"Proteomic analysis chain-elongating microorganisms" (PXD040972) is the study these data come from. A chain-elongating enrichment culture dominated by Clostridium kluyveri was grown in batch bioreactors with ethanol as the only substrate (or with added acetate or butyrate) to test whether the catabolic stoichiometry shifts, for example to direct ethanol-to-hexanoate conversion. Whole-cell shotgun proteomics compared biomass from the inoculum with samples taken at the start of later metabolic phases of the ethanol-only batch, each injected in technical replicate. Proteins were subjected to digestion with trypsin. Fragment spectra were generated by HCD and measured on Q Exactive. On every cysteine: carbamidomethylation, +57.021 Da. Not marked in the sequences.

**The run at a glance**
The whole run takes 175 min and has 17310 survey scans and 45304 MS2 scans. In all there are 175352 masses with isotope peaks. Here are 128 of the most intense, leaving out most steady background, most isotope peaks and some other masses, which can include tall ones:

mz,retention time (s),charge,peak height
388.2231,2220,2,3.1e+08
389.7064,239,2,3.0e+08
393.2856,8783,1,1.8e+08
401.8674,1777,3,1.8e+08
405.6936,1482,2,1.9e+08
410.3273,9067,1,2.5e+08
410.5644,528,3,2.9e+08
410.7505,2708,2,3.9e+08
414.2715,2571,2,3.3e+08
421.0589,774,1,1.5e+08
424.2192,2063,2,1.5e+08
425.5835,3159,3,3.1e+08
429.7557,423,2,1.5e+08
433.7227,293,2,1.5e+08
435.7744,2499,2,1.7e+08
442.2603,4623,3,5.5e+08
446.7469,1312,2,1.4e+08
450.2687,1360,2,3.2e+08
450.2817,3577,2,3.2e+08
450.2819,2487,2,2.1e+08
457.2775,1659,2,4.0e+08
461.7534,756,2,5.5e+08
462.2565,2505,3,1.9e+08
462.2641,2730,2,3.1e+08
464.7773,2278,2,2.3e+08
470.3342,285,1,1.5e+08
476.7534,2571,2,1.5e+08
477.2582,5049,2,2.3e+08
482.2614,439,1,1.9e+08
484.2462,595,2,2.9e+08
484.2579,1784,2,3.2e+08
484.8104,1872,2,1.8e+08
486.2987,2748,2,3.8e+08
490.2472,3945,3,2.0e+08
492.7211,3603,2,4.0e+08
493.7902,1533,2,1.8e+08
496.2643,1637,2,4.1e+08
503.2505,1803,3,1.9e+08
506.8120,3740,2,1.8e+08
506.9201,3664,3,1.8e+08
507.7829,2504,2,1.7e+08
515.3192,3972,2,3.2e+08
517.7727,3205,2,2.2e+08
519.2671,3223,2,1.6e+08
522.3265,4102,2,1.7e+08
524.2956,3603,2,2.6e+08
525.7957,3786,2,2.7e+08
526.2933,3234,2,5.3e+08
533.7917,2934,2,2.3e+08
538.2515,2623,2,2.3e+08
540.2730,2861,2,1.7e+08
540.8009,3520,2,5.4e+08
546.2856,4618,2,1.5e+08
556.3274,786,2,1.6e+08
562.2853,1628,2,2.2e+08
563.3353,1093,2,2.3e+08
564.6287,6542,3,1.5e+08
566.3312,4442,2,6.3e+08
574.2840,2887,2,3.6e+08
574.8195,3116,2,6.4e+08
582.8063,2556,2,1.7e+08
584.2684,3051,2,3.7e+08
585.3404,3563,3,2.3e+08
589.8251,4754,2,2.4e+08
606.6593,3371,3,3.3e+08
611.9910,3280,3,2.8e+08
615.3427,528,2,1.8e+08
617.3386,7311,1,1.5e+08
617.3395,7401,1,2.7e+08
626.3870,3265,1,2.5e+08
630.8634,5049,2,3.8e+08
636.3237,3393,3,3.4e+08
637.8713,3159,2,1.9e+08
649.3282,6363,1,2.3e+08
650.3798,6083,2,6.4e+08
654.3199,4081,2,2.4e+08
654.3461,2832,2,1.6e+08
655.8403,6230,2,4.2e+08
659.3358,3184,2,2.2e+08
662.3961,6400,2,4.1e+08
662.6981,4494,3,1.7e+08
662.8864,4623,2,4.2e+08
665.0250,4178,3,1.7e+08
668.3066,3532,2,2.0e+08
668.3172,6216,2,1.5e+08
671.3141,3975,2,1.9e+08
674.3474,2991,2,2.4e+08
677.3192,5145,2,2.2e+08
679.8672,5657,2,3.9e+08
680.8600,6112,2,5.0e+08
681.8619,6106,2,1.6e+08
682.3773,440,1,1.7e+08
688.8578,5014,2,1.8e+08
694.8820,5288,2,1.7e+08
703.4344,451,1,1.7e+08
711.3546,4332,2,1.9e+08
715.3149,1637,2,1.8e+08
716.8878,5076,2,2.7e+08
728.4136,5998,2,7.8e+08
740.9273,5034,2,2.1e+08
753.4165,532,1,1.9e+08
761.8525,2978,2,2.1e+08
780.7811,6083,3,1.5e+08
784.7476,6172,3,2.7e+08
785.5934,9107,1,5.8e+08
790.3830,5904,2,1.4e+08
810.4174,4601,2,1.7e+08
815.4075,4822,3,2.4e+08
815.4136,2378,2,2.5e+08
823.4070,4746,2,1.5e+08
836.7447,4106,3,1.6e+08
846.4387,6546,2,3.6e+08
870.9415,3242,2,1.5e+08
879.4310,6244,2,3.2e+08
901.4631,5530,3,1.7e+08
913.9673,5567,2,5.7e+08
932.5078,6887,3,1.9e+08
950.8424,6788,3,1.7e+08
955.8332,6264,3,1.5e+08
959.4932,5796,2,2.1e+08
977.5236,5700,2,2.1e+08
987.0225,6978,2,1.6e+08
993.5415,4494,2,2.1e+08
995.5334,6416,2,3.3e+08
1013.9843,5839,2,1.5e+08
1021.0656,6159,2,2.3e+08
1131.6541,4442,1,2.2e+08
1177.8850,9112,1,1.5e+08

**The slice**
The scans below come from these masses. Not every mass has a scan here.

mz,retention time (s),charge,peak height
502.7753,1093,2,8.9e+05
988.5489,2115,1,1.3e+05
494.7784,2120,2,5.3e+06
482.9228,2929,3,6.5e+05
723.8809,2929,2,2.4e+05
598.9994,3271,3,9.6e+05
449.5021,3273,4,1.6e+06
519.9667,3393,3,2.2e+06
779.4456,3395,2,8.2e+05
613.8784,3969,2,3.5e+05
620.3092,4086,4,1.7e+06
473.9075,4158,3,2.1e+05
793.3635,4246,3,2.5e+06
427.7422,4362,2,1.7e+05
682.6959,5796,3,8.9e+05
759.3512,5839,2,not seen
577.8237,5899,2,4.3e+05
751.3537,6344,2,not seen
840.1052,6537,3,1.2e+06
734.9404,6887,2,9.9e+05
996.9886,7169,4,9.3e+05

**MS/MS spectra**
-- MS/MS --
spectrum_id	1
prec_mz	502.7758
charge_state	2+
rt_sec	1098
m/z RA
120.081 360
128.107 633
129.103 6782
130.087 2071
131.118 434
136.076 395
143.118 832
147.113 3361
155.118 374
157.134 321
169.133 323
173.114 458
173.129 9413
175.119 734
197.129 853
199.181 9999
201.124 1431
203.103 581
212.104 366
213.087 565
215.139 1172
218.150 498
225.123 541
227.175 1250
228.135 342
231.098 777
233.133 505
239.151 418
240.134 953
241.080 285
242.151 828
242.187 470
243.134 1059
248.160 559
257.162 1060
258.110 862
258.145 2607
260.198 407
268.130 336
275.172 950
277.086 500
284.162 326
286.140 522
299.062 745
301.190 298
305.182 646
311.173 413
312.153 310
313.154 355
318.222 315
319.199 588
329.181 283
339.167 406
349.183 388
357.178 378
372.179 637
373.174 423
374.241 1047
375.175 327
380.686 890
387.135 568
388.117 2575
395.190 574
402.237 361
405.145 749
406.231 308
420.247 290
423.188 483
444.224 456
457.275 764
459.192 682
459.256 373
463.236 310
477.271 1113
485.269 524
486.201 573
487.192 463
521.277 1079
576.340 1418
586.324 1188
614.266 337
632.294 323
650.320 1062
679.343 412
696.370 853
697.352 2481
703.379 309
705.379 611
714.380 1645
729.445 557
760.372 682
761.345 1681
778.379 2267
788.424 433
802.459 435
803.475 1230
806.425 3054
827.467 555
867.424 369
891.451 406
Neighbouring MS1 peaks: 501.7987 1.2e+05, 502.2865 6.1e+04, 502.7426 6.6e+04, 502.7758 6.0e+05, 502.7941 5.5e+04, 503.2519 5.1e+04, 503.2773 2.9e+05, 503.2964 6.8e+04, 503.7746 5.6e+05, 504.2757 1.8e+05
Fragment matches:
199.181: a2
129.103: y1-H2O
147.113: y1
258.145: y2-NH3
778.379: y6
130.087: y1-NH3
761.345: y6-NH3
714.380: y6-CH4SO
227.175: b2
586.324: y5-CH4SO
521.277: y4
650.320: y5
257.162: y2-H2O
374.241: y3
275.172: y2
380.686: y6-H2O^2
457.275: y4-CH4SO
405.145: internal-QEM[Oxidation]
760.372: y6-H2O
387.135: internal-QEM[Oxidation]-H2O
827.467: y7-CH4SO
Possible identities: {"LIQEM[Oxidation]VQK": 0.99}

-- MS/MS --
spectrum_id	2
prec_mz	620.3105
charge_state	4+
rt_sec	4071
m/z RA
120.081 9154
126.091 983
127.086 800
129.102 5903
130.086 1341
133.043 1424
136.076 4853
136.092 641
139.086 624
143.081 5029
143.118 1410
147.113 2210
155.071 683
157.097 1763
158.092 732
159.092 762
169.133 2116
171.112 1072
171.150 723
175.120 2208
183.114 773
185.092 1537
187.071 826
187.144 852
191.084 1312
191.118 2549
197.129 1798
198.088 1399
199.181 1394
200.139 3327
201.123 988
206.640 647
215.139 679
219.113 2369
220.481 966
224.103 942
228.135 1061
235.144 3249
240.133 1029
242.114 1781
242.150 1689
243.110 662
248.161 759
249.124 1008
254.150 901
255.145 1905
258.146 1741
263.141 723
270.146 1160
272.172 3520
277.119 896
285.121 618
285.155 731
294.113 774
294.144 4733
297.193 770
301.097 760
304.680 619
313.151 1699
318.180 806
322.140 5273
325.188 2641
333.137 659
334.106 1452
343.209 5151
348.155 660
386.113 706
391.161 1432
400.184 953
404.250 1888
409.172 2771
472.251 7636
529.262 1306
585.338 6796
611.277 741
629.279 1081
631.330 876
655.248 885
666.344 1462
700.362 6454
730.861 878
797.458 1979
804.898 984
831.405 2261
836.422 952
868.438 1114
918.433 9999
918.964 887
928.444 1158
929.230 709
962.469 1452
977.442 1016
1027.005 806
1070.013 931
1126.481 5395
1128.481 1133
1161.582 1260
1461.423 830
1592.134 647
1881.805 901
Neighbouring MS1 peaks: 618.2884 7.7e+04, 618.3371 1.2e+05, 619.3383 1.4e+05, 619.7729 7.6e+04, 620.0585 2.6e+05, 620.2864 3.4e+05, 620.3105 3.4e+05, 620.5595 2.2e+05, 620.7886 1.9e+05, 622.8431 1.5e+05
Fragment matches:
120.081: F immonium
129.102: y1-H2O
143.081: b2
831.405: y14-NH3^2
147.113: y1
404.250: y3
258.146: y2-H2O
242.150: b3
666.344: y11^2
962.469: y17^2
130.086: y1-NH3
1161.582: y9
1070.013: y20^2
730.861: y12^2
Possible identities: {"AAVPSGASTGAFEAVELRDEDKEK isolated at M+1": 0.90}

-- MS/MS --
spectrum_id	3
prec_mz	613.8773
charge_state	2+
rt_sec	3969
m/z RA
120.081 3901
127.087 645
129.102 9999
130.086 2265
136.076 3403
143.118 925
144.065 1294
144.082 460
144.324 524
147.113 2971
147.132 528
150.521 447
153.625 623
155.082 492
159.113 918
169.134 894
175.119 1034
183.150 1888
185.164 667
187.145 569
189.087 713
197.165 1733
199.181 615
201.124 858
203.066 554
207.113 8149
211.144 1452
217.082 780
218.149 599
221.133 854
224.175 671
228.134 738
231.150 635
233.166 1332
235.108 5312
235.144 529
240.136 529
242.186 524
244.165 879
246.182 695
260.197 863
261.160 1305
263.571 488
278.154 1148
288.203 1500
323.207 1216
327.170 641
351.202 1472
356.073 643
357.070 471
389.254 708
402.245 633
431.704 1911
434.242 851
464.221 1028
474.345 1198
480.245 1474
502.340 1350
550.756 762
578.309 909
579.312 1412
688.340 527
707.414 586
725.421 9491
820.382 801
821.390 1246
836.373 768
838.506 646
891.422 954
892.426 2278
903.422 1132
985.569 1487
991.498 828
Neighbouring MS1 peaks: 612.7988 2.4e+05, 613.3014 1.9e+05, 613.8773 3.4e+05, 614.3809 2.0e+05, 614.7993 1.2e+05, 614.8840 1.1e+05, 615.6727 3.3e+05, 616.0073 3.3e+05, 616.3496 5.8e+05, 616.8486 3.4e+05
Fragment matches:
129.102: y1-H2O
725.421: y7
120.081: F immonium
147.113: y1
130.086: y1-NH3
985.569: y9
480.245: internal-PGPVE
351.202: internal-PGPV
579.312: internal-PGPVEV
502.340: b4
474.345: a4
389.254: b3
246.182: y2
224.175: b2-H2O
838.506: y8
707.414: y7-H2O
242.186: b2
Possible identities: {"KLFIPGPVEVK": 0.99}

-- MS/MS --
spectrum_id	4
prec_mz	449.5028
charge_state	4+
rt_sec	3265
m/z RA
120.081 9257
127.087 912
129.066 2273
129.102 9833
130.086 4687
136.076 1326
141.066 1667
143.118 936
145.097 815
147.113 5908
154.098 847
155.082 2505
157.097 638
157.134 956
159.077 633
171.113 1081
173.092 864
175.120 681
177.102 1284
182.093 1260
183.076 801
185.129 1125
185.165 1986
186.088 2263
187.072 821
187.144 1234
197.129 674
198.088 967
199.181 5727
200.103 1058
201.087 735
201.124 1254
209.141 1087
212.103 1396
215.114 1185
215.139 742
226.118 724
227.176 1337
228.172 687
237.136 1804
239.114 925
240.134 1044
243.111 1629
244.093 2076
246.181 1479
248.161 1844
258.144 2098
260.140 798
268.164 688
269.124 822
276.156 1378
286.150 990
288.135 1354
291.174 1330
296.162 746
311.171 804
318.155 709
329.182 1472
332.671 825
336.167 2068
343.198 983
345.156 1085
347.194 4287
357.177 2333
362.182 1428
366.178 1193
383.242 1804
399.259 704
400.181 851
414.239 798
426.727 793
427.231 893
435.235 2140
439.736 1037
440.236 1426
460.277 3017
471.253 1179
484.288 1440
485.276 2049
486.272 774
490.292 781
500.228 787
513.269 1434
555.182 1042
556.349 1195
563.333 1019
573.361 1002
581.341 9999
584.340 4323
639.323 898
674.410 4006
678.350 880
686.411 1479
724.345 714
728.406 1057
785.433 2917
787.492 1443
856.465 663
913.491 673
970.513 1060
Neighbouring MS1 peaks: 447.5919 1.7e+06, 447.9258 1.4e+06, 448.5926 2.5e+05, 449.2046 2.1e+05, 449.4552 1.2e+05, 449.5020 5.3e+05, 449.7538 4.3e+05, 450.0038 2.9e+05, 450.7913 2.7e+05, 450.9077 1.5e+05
Fragment matches:
581.341: y5
129.102: y1-H2O
120.081: F immonium
147.113: y1
130.086: y1-NH3
584.340: b6
785.433: y7
357.177: internal-DAGI
186.088: internal-GAG
435.235: internal-PTHV
244.093: internal-DAG
336.167: internal-PTH
383.242: y3
243.111: internal-GAGG
246.181: y2
484.288: y4
291.174: y5^2
556.349: a6
471.253: b5
970.513: y10
728.406: y6
563.333: y5-H2O
343.198: b3
414.239: b4
318.155: internal-PTH-H2O
228.172: b2
913.491: y9
856.465: y8
Possible identities: {"VKDAGIIGAGGAGFPTHVK": 0.99}

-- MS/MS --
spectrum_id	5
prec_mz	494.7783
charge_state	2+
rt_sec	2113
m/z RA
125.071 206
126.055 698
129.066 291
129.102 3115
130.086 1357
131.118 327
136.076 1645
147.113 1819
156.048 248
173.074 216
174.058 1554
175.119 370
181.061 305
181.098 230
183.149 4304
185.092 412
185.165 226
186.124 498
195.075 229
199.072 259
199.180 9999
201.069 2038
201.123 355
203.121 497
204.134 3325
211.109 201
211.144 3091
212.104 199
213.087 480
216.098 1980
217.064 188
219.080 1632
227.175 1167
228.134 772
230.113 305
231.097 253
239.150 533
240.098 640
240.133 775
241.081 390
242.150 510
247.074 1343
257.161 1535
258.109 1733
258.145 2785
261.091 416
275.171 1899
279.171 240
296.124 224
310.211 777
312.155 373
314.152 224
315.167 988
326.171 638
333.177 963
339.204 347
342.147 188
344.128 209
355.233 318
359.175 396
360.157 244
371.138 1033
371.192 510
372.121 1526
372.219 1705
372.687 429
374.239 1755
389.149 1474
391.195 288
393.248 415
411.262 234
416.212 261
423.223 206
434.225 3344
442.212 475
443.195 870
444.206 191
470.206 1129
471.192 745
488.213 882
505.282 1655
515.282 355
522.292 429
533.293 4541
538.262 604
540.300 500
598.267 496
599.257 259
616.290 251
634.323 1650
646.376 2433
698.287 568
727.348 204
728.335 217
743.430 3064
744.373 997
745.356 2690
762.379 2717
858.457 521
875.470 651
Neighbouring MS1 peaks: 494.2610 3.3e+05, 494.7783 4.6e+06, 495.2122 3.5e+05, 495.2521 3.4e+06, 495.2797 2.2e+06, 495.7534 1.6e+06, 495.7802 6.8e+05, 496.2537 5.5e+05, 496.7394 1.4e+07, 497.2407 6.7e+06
Compared with scan 1, this peptide measures about 16.00 Da lighter. Recurring here: scan 1's b2, y1, y2 and y3. Moved by the same mass: that scan's y4 to 505.282, y5 to 634.323, y6 to 762.379.
Fragment matches:
199.180: a2
129.102: y1-H2O
258.145: y2-NH3
762.379: y6
745.356: y6-NH3
275.171: y2
147.113: y1
374.239: y3
505.282: y4
634.323: y5
257.161: y2-H2O
389.149: internal-QEM
130.086: y1-NH3
227.175: b2
371.138: internal-QEM-H2O
744.373: y6-H2O
488.213: internal-QEMV
875.470: y7
371.192: internal-IQE
372.687: y6-H2O^2
359.175: internal-MVQ
355.233: b3
360.157: internal-EMV
342.147: internal-EMV-H2O
Possible identities: {"LIQEMVQK": 0.99}

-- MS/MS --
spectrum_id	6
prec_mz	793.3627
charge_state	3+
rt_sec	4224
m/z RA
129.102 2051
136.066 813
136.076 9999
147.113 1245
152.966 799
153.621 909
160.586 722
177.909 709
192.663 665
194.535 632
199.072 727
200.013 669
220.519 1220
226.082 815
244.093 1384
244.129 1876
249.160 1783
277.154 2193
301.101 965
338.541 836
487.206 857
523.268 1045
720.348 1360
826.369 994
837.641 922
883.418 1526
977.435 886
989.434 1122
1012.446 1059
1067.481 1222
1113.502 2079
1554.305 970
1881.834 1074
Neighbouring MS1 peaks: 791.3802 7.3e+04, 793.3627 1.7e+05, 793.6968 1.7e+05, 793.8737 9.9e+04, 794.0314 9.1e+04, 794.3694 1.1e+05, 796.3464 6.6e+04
Fragment matches:
136.076: Y immonium
277.154: internal-YL
1113.502: y9
129.102: y1-H2O
244.129: y2-H2O
249.160: internal-YL-CO
883.418: y7
244.093: internal-NE
720.348: y6
147.113: y1
989.434: b9
1012.446: y8
826.369: b8
226.082: internal-NE-H2O
Possible identities: {"SPNANENVYYLTEYSNEKDK": 0.90}

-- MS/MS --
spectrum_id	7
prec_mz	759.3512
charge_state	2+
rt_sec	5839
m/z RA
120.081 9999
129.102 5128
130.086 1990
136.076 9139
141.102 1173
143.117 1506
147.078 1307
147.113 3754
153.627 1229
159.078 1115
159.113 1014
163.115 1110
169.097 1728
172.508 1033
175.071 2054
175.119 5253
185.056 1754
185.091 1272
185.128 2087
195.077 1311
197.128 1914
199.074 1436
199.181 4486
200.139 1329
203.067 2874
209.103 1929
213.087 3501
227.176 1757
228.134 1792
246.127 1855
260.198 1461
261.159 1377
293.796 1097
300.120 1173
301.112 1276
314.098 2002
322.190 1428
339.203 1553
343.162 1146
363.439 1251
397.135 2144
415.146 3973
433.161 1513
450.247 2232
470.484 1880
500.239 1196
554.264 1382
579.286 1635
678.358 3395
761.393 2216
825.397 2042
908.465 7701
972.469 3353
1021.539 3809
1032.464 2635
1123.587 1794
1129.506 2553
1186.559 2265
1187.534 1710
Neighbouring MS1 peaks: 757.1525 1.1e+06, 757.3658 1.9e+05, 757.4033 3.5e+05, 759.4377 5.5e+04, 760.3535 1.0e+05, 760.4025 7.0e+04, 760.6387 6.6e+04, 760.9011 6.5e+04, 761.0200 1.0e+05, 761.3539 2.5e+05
Fragment matches:
120.081: F immonium
908.465: y7-CH4SO
175.119: y1
415.146: b4-H2O
678.358: y5
972.469: y7
203.067: b2
450.247: y3
761.393: y6-CH4SO
175.071: a2
825.397: y6
314.098: b3-H2O
185.056: b2-H2O
579.286: y4
433.161: b4
322.190: y2
Possible identities: {"DSETLFM[Oxidation]VEQFR": 0.99}

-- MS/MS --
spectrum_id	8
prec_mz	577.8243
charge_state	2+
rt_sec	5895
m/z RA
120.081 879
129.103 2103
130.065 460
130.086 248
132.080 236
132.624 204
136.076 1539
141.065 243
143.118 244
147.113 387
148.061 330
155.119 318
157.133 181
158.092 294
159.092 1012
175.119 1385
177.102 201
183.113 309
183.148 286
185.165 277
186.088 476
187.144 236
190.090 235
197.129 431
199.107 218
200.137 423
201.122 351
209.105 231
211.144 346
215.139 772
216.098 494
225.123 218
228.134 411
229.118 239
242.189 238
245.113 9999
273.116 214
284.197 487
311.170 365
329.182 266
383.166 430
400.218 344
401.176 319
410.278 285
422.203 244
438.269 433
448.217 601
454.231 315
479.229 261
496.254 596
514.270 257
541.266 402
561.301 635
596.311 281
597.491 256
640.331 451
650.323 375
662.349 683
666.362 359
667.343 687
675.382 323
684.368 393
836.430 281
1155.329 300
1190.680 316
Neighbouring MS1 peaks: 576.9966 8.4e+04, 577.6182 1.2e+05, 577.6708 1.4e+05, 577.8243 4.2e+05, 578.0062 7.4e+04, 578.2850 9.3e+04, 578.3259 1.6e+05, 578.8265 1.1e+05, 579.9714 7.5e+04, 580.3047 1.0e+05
Fragment matches:
245.113: y2
667.343: b7-NH3
496.254: b5-H2O
284.197: internal-LVA
186.088: b2
383.166: b4-H2O
684.368: b7
311.170: internal-NTL-H2O
666.362: b7-H2O
400.218: internal-ANTL
148.061: y1
401.176: b4
158.092: a2
596.311: b6-NH3
329.182: internal-NTL
Possible identities: {"NANTLVAIIPE": 0.90}

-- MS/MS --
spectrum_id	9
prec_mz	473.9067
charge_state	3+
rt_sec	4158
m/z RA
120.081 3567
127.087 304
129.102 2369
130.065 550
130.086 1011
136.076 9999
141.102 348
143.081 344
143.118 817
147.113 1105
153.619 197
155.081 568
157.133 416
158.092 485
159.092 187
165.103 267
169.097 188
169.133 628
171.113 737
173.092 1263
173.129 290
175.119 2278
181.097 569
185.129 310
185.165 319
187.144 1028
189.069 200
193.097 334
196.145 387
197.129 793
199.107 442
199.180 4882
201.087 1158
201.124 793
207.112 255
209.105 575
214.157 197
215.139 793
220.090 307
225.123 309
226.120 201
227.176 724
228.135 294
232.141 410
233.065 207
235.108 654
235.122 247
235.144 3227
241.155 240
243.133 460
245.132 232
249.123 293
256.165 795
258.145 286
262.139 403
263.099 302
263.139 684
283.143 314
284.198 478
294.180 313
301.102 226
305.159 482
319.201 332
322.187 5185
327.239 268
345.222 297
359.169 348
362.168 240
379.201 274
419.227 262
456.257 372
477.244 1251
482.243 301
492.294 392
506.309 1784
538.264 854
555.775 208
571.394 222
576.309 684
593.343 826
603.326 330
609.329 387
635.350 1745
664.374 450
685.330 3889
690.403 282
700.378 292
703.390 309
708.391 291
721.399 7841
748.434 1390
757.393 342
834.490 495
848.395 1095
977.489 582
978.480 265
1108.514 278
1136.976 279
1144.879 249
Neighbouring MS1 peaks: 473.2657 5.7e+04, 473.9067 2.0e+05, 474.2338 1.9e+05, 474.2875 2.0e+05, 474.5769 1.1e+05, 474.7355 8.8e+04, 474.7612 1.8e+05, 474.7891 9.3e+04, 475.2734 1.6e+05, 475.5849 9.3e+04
Fragment matches:
136.076: Y immonium
120.081: F immonium
129.102: y1-H2O
147.113: y1
130.086: y1-NH3
171.113: a2
977.489: y9
181.097: b2-H2O
284.198: a3
199.107: b2
456.257: y4
757.393: y7
319.201: y3
603.326: y5
294.180: b3-H2O
482.243: b5-H2O
700.378: y6
1108.514: y10
379.201: y7^2
Possible identities: {"PTIMGYGPFHATK": 0.95}

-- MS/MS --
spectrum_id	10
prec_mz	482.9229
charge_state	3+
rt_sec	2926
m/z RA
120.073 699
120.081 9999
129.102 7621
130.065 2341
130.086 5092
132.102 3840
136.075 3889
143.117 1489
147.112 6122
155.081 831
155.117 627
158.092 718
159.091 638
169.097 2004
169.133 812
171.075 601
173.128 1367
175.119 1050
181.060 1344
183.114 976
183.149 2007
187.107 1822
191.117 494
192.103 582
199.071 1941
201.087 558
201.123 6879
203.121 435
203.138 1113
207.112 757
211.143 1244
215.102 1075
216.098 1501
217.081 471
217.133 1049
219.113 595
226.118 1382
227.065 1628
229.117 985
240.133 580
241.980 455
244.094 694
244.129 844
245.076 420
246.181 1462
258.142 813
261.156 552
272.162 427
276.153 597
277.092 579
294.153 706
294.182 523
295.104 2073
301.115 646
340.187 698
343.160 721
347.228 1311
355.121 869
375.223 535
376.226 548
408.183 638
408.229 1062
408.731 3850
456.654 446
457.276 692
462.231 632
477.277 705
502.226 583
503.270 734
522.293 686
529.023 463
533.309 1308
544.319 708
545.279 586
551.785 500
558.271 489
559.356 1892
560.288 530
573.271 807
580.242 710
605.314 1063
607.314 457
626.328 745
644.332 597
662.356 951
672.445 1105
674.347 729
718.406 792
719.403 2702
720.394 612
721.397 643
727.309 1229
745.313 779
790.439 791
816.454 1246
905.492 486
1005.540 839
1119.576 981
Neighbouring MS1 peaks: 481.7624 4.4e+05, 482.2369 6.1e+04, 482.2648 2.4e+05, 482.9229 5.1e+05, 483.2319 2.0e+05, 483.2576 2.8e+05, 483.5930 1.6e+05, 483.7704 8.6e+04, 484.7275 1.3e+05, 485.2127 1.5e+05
Fragment matches:
129.102: y1-H2O
147.112: y1
130.086: y1-NH3
187.107: a2
246.181: y2
347.228: y3
533.309: y4
215.102: b2
1119.576: y9
1005.540: y8
790.439: y6
503.270: y8^2
674.347: y11^2
159.091: W immonium
644.332: y5-H2O
560.288: y9^2
Possible identities: {"VDINTNKEWTVK": 0.99}

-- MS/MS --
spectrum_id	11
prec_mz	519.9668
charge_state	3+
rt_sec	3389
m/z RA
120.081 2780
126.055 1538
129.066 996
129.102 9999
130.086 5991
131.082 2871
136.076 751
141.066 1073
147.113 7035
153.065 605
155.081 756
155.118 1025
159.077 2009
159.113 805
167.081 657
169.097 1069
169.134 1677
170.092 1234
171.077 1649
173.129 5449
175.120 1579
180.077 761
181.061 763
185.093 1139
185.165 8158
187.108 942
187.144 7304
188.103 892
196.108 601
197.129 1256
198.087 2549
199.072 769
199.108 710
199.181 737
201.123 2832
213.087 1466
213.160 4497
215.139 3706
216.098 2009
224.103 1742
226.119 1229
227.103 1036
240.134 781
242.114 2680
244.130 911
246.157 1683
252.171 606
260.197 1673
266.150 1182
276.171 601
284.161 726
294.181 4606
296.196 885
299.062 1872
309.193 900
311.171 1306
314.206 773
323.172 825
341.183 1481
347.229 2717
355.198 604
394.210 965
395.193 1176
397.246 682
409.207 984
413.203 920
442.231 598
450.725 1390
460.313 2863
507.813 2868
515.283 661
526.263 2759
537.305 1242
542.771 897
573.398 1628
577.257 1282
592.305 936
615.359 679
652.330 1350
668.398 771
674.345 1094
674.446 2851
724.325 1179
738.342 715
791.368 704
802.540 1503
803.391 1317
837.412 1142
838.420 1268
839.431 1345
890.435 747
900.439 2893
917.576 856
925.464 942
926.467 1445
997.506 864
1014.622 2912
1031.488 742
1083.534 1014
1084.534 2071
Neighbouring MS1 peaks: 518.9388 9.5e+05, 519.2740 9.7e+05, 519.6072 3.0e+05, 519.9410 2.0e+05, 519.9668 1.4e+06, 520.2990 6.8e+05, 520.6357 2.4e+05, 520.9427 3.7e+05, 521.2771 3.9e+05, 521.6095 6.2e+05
Fragment matches:
129.102: y1-H2O
147.113: y1
130.086: y1-NH3
1014.622: y9
507.813: y9^2
460.313: y4
674.446: y6
526.263: b5-H2O
347.229: y3
198.087: b2-H2O
216.098: b2
260.197: y2
573.398: y5
802.540: y7
341.183: internal-PDK
311.171: b3-H2O
413.203: b4-NH3
188.103: a2
296.196: internal-IIS-H2O
917.576: y8
314.206: internal-IIS
668.398: internal-PDKTII
199.072: b2-NH3
738.342: b7-H2O
615.359: y11^2
442.231: internal-PDKT
Possible identities: {"QSITNPDKTIISIK": 0.99}
Likely co-fragmented peptide: GTTLVSASSVDKDFK, charge 3, m/z 518.94; its peaks: b2 159.077, y2 294.181, y3 409.207, y4 537.305, y5 652.330, y8 925.464, y10 1083.534

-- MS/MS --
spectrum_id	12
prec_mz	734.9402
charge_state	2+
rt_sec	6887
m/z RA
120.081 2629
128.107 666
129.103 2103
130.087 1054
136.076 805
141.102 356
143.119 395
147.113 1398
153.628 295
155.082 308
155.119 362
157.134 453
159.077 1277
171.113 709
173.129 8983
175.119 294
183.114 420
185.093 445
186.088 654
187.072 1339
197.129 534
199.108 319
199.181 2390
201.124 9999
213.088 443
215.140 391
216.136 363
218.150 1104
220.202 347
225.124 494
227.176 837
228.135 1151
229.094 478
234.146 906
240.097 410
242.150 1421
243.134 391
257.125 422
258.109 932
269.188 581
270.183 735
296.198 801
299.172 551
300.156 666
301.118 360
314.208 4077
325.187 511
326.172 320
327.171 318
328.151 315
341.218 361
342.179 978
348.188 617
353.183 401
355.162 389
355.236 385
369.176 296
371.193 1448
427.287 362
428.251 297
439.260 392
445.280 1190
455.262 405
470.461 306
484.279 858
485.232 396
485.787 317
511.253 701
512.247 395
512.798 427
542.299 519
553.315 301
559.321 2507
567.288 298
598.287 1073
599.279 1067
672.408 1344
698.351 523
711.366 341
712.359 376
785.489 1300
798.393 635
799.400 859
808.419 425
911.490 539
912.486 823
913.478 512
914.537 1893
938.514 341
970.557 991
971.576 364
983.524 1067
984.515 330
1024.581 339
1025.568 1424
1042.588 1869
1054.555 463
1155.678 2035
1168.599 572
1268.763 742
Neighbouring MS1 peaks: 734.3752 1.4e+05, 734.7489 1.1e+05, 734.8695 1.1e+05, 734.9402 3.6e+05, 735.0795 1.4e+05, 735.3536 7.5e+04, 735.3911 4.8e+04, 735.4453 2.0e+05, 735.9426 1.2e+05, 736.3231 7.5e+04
Fragment matches:
201.124: b2
173.129: a2
314.208: b3
559.321: y5
199.181: internal-II-CO
129.103: y1-H2O
1155.678: y10
914.537: y8
1042.588: y9
371.193: internal-IQE
1025.568: y9-NH3
242.150: internal-IQ
147.113: y1
672.408: y6
785.489: y7
445.280: y4
228.135: internal-IN
218.150: y2
130.087: y1-NH3
342.179: internal-INN
258.109: internal-QE
484.279: internal-IIQE
227.176: internal-II
296.198: b3-H2O
1268.763: y11
299.172: internal-NIA
542.299: y5-NH3
225.124: internal-EL-H2O
229.094: internal-NN
512.798: y9-H2O^2
183.114: b2-H2O
240.097: internal-QE-H2O
455.262: internal-LINN
353.183: internal-IQE-H2O
243.134: internal-EL
215.140: internal-EL-CO
355.236: internal-IIQ
427.287: b4
341.218: internal-LIN
1024.581: y9-H2O
428.251: y4-NH3
Possible identities: {"TVIIQELINNIAK": 0.99}

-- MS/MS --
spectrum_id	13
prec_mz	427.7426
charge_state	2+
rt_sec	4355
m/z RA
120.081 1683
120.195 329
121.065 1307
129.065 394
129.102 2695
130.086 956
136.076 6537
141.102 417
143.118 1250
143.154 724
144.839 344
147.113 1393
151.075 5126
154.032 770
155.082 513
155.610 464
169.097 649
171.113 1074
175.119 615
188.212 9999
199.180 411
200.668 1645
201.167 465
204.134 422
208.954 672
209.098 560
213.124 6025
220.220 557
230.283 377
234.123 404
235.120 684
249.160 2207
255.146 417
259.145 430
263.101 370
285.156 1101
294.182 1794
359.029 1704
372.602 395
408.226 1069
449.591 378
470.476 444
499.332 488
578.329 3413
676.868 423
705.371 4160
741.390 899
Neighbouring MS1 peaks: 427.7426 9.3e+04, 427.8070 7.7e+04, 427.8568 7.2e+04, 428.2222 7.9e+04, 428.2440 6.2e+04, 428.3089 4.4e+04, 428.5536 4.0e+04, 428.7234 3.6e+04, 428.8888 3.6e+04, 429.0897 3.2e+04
Fragment matches:
136.076: Y immonium
578.329: y5
129.102: y1-H2O
249.160: a2
294.182: y2
120.081: F immonium
147.113: y1
285.156: internal-GLN
408.226: y3
130.086: y1-NH3
741.390: y6
259.145: b2-H2O
Possible identities: {"LYGLNFK": 0.95}

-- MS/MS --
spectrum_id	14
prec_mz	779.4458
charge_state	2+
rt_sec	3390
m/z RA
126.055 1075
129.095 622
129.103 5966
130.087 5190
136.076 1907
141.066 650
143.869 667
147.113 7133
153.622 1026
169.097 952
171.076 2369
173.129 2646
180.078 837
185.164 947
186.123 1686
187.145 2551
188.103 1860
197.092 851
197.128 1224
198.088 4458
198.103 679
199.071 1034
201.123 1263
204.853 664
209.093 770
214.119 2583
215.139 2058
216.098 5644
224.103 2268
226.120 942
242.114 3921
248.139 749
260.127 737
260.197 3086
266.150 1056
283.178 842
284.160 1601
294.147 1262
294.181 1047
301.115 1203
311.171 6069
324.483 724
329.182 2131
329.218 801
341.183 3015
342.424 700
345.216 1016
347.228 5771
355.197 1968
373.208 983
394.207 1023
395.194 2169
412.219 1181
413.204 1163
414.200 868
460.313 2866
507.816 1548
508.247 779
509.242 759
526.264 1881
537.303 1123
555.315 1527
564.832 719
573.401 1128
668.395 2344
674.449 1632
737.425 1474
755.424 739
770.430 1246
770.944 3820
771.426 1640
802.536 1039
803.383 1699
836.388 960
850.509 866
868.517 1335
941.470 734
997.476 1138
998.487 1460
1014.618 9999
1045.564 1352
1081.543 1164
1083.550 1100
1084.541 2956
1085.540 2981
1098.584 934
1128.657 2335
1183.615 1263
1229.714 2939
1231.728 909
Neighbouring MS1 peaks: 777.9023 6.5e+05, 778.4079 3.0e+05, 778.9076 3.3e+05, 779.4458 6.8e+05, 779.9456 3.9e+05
Same neutral mass as scan 11, at another charge and at about the same time. Shared peaks include scan 11's y2, y3, y4, y5, y6, y7, y9 and y9^2.
Fragment matches:
1014.618: y9
147.113: y1
311.171: b3-H2O
129.103: y1-H2O
347.228: y3
216.098: b2
130.087: y1-NH3
198.088: b2-H2O
770.944: parent-NH3^2
260.197: y2
341.183: internal-PDK
1229.714: y11
460.313: y4
173.129: internal-SI-CO
187.145: internal-IT-CO
668.395: internal-PDKTII
1128.657: y10
329.182: b3
215.139: internal-IT
526.264: b5-H2O
188.103: a2
674.449: y6
507.816: y9^2
555.315: internal-PDKTI
201.123: internal-SI
770.430: parent-H2O^2
197.128: internal-IT-H2O
412.219: b4-H2O
1081.543: b10-NH3
413.204: b4-NH3
573.401: y5
802.536: y7
199.071: b2-NH3
1098.584: b10
329.218: y3-H2O
564.832: y10^2
Possible identities: {"QSITNPDKTIISIK": 0.99}

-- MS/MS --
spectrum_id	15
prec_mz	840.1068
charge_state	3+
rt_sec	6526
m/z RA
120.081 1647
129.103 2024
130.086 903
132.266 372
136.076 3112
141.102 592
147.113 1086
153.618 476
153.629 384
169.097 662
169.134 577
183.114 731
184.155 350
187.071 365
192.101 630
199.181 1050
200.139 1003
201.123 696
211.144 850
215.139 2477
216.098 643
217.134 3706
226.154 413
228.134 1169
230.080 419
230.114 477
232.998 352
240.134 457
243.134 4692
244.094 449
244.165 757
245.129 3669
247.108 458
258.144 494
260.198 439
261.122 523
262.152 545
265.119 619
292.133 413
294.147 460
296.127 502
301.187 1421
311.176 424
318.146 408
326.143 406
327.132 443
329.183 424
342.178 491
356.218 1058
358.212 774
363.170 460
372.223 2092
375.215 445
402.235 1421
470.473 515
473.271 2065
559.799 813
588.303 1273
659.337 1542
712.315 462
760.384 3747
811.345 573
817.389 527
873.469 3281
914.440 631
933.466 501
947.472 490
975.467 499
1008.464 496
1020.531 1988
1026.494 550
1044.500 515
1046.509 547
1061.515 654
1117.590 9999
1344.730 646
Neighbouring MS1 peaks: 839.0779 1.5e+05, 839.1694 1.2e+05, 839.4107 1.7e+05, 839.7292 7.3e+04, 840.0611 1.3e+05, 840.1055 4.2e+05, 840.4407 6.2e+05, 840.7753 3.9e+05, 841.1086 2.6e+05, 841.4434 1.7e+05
Fragment matches:
1117.590: y11
243.134: b2
760.384: y8
217.134: internal-PF-CO
245.129: internal-PF
873.469: y9
215.139: a2
473.271: y5
129.103: y1-H2O
1020.531: y10
120.081: F immonium
659.337: y7
301.187: y3
402.235: y4
588.303: y6
228.134: y5-H2O^2
147.113: y1
356.218: b3
130.086: y1-NH3
211.144: internal-LP
358.212: internal-LPF
244.165: y2
183.114: internal-LS-H2O
201.123: internal-LS
1061.515: b10
1344.730: y13
216.098: internal-TN
342.178: internal-NIN
947.472: b9
230.114: internal-TQ
329.183: internal-TNI
226.154: y2-H2O
187.071: internal-AD
Possible identities: {"IELSSSTQTNINLPFITADATGPK": 0.99}

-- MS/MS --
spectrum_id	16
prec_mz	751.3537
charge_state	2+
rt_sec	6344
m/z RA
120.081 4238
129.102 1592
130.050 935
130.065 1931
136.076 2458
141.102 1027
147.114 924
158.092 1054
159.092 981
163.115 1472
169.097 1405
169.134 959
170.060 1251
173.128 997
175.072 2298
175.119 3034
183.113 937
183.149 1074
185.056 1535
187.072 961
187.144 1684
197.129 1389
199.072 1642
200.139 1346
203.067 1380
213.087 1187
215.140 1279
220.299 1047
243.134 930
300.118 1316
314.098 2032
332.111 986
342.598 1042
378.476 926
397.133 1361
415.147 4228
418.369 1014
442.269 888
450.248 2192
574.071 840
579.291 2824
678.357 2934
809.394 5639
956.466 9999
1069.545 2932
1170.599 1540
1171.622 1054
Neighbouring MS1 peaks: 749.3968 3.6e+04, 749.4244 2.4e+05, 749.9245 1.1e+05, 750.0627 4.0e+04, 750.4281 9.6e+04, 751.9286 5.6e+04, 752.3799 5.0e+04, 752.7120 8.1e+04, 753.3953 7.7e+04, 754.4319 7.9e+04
Relative to scan 7, this peptide measures about 15.99 Da lighter. Shared peaks include that scan's b2, y1, y3, y4 and y5. Shifted by that mass: that scan's y6 to 809.394, y7 to 956.466.
Fragment matches:
956.466: y7
809.394: y6
120.081: F immonium
415.147: b4-H2O
175.119: y1
678.357: y5
1069.545: y8
579.291: y4
175.072: a2
450.248: y3
314.098: b3-H2O
187.144: internal-TL-CO
1170.599: y9
185.056: b2-H2O
197.129: internal-TL-H2O
203.067: b2
215.140: internal-TL
158.092: y1-NH3
332.111: b3
Possible identities: {"DSETLFMVEQFR": 0.99}

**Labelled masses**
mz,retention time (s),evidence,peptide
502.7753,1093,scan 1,LIQEM[Oxidation]VQK
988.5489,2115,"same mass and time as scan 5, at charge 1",LIQEMVQK
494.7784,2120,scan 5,LIQEMVQK
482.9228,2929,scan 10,VDINTNKEWTVK
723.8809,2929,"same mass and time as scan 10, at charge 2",VDINTNKEWTVK
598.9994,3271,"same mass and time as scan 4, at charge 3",VKDAGIIGAGGAGFPTHVK
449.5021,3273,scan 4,VKDAGIIGAGGAGFPTHVK
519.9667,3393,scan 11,QSITNPDKTIISIK
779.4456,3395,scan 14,QSITNPDKTIISIK
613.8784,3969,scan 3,KLFIPGPVEVK
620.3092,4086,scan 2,AAVPSGASTGAFEAVELRDEDKEK isolated at M+1
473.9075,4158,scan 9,PTIMGYGPFHATK
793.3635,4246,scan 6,SPNANENVYYLTEYSNEKDK
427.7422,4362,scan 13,LYGLNFK
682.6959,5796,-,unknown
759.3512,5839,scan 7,DSETLFM[Oxidation]VEQFR
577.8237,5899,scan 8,NANTLVAIIPE
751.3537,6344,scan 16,DSETLFMVEQFR
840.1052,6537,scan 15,IELSSSTQTNINLPFITADATGPK
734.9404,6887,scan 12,TVIIQELINNIAK
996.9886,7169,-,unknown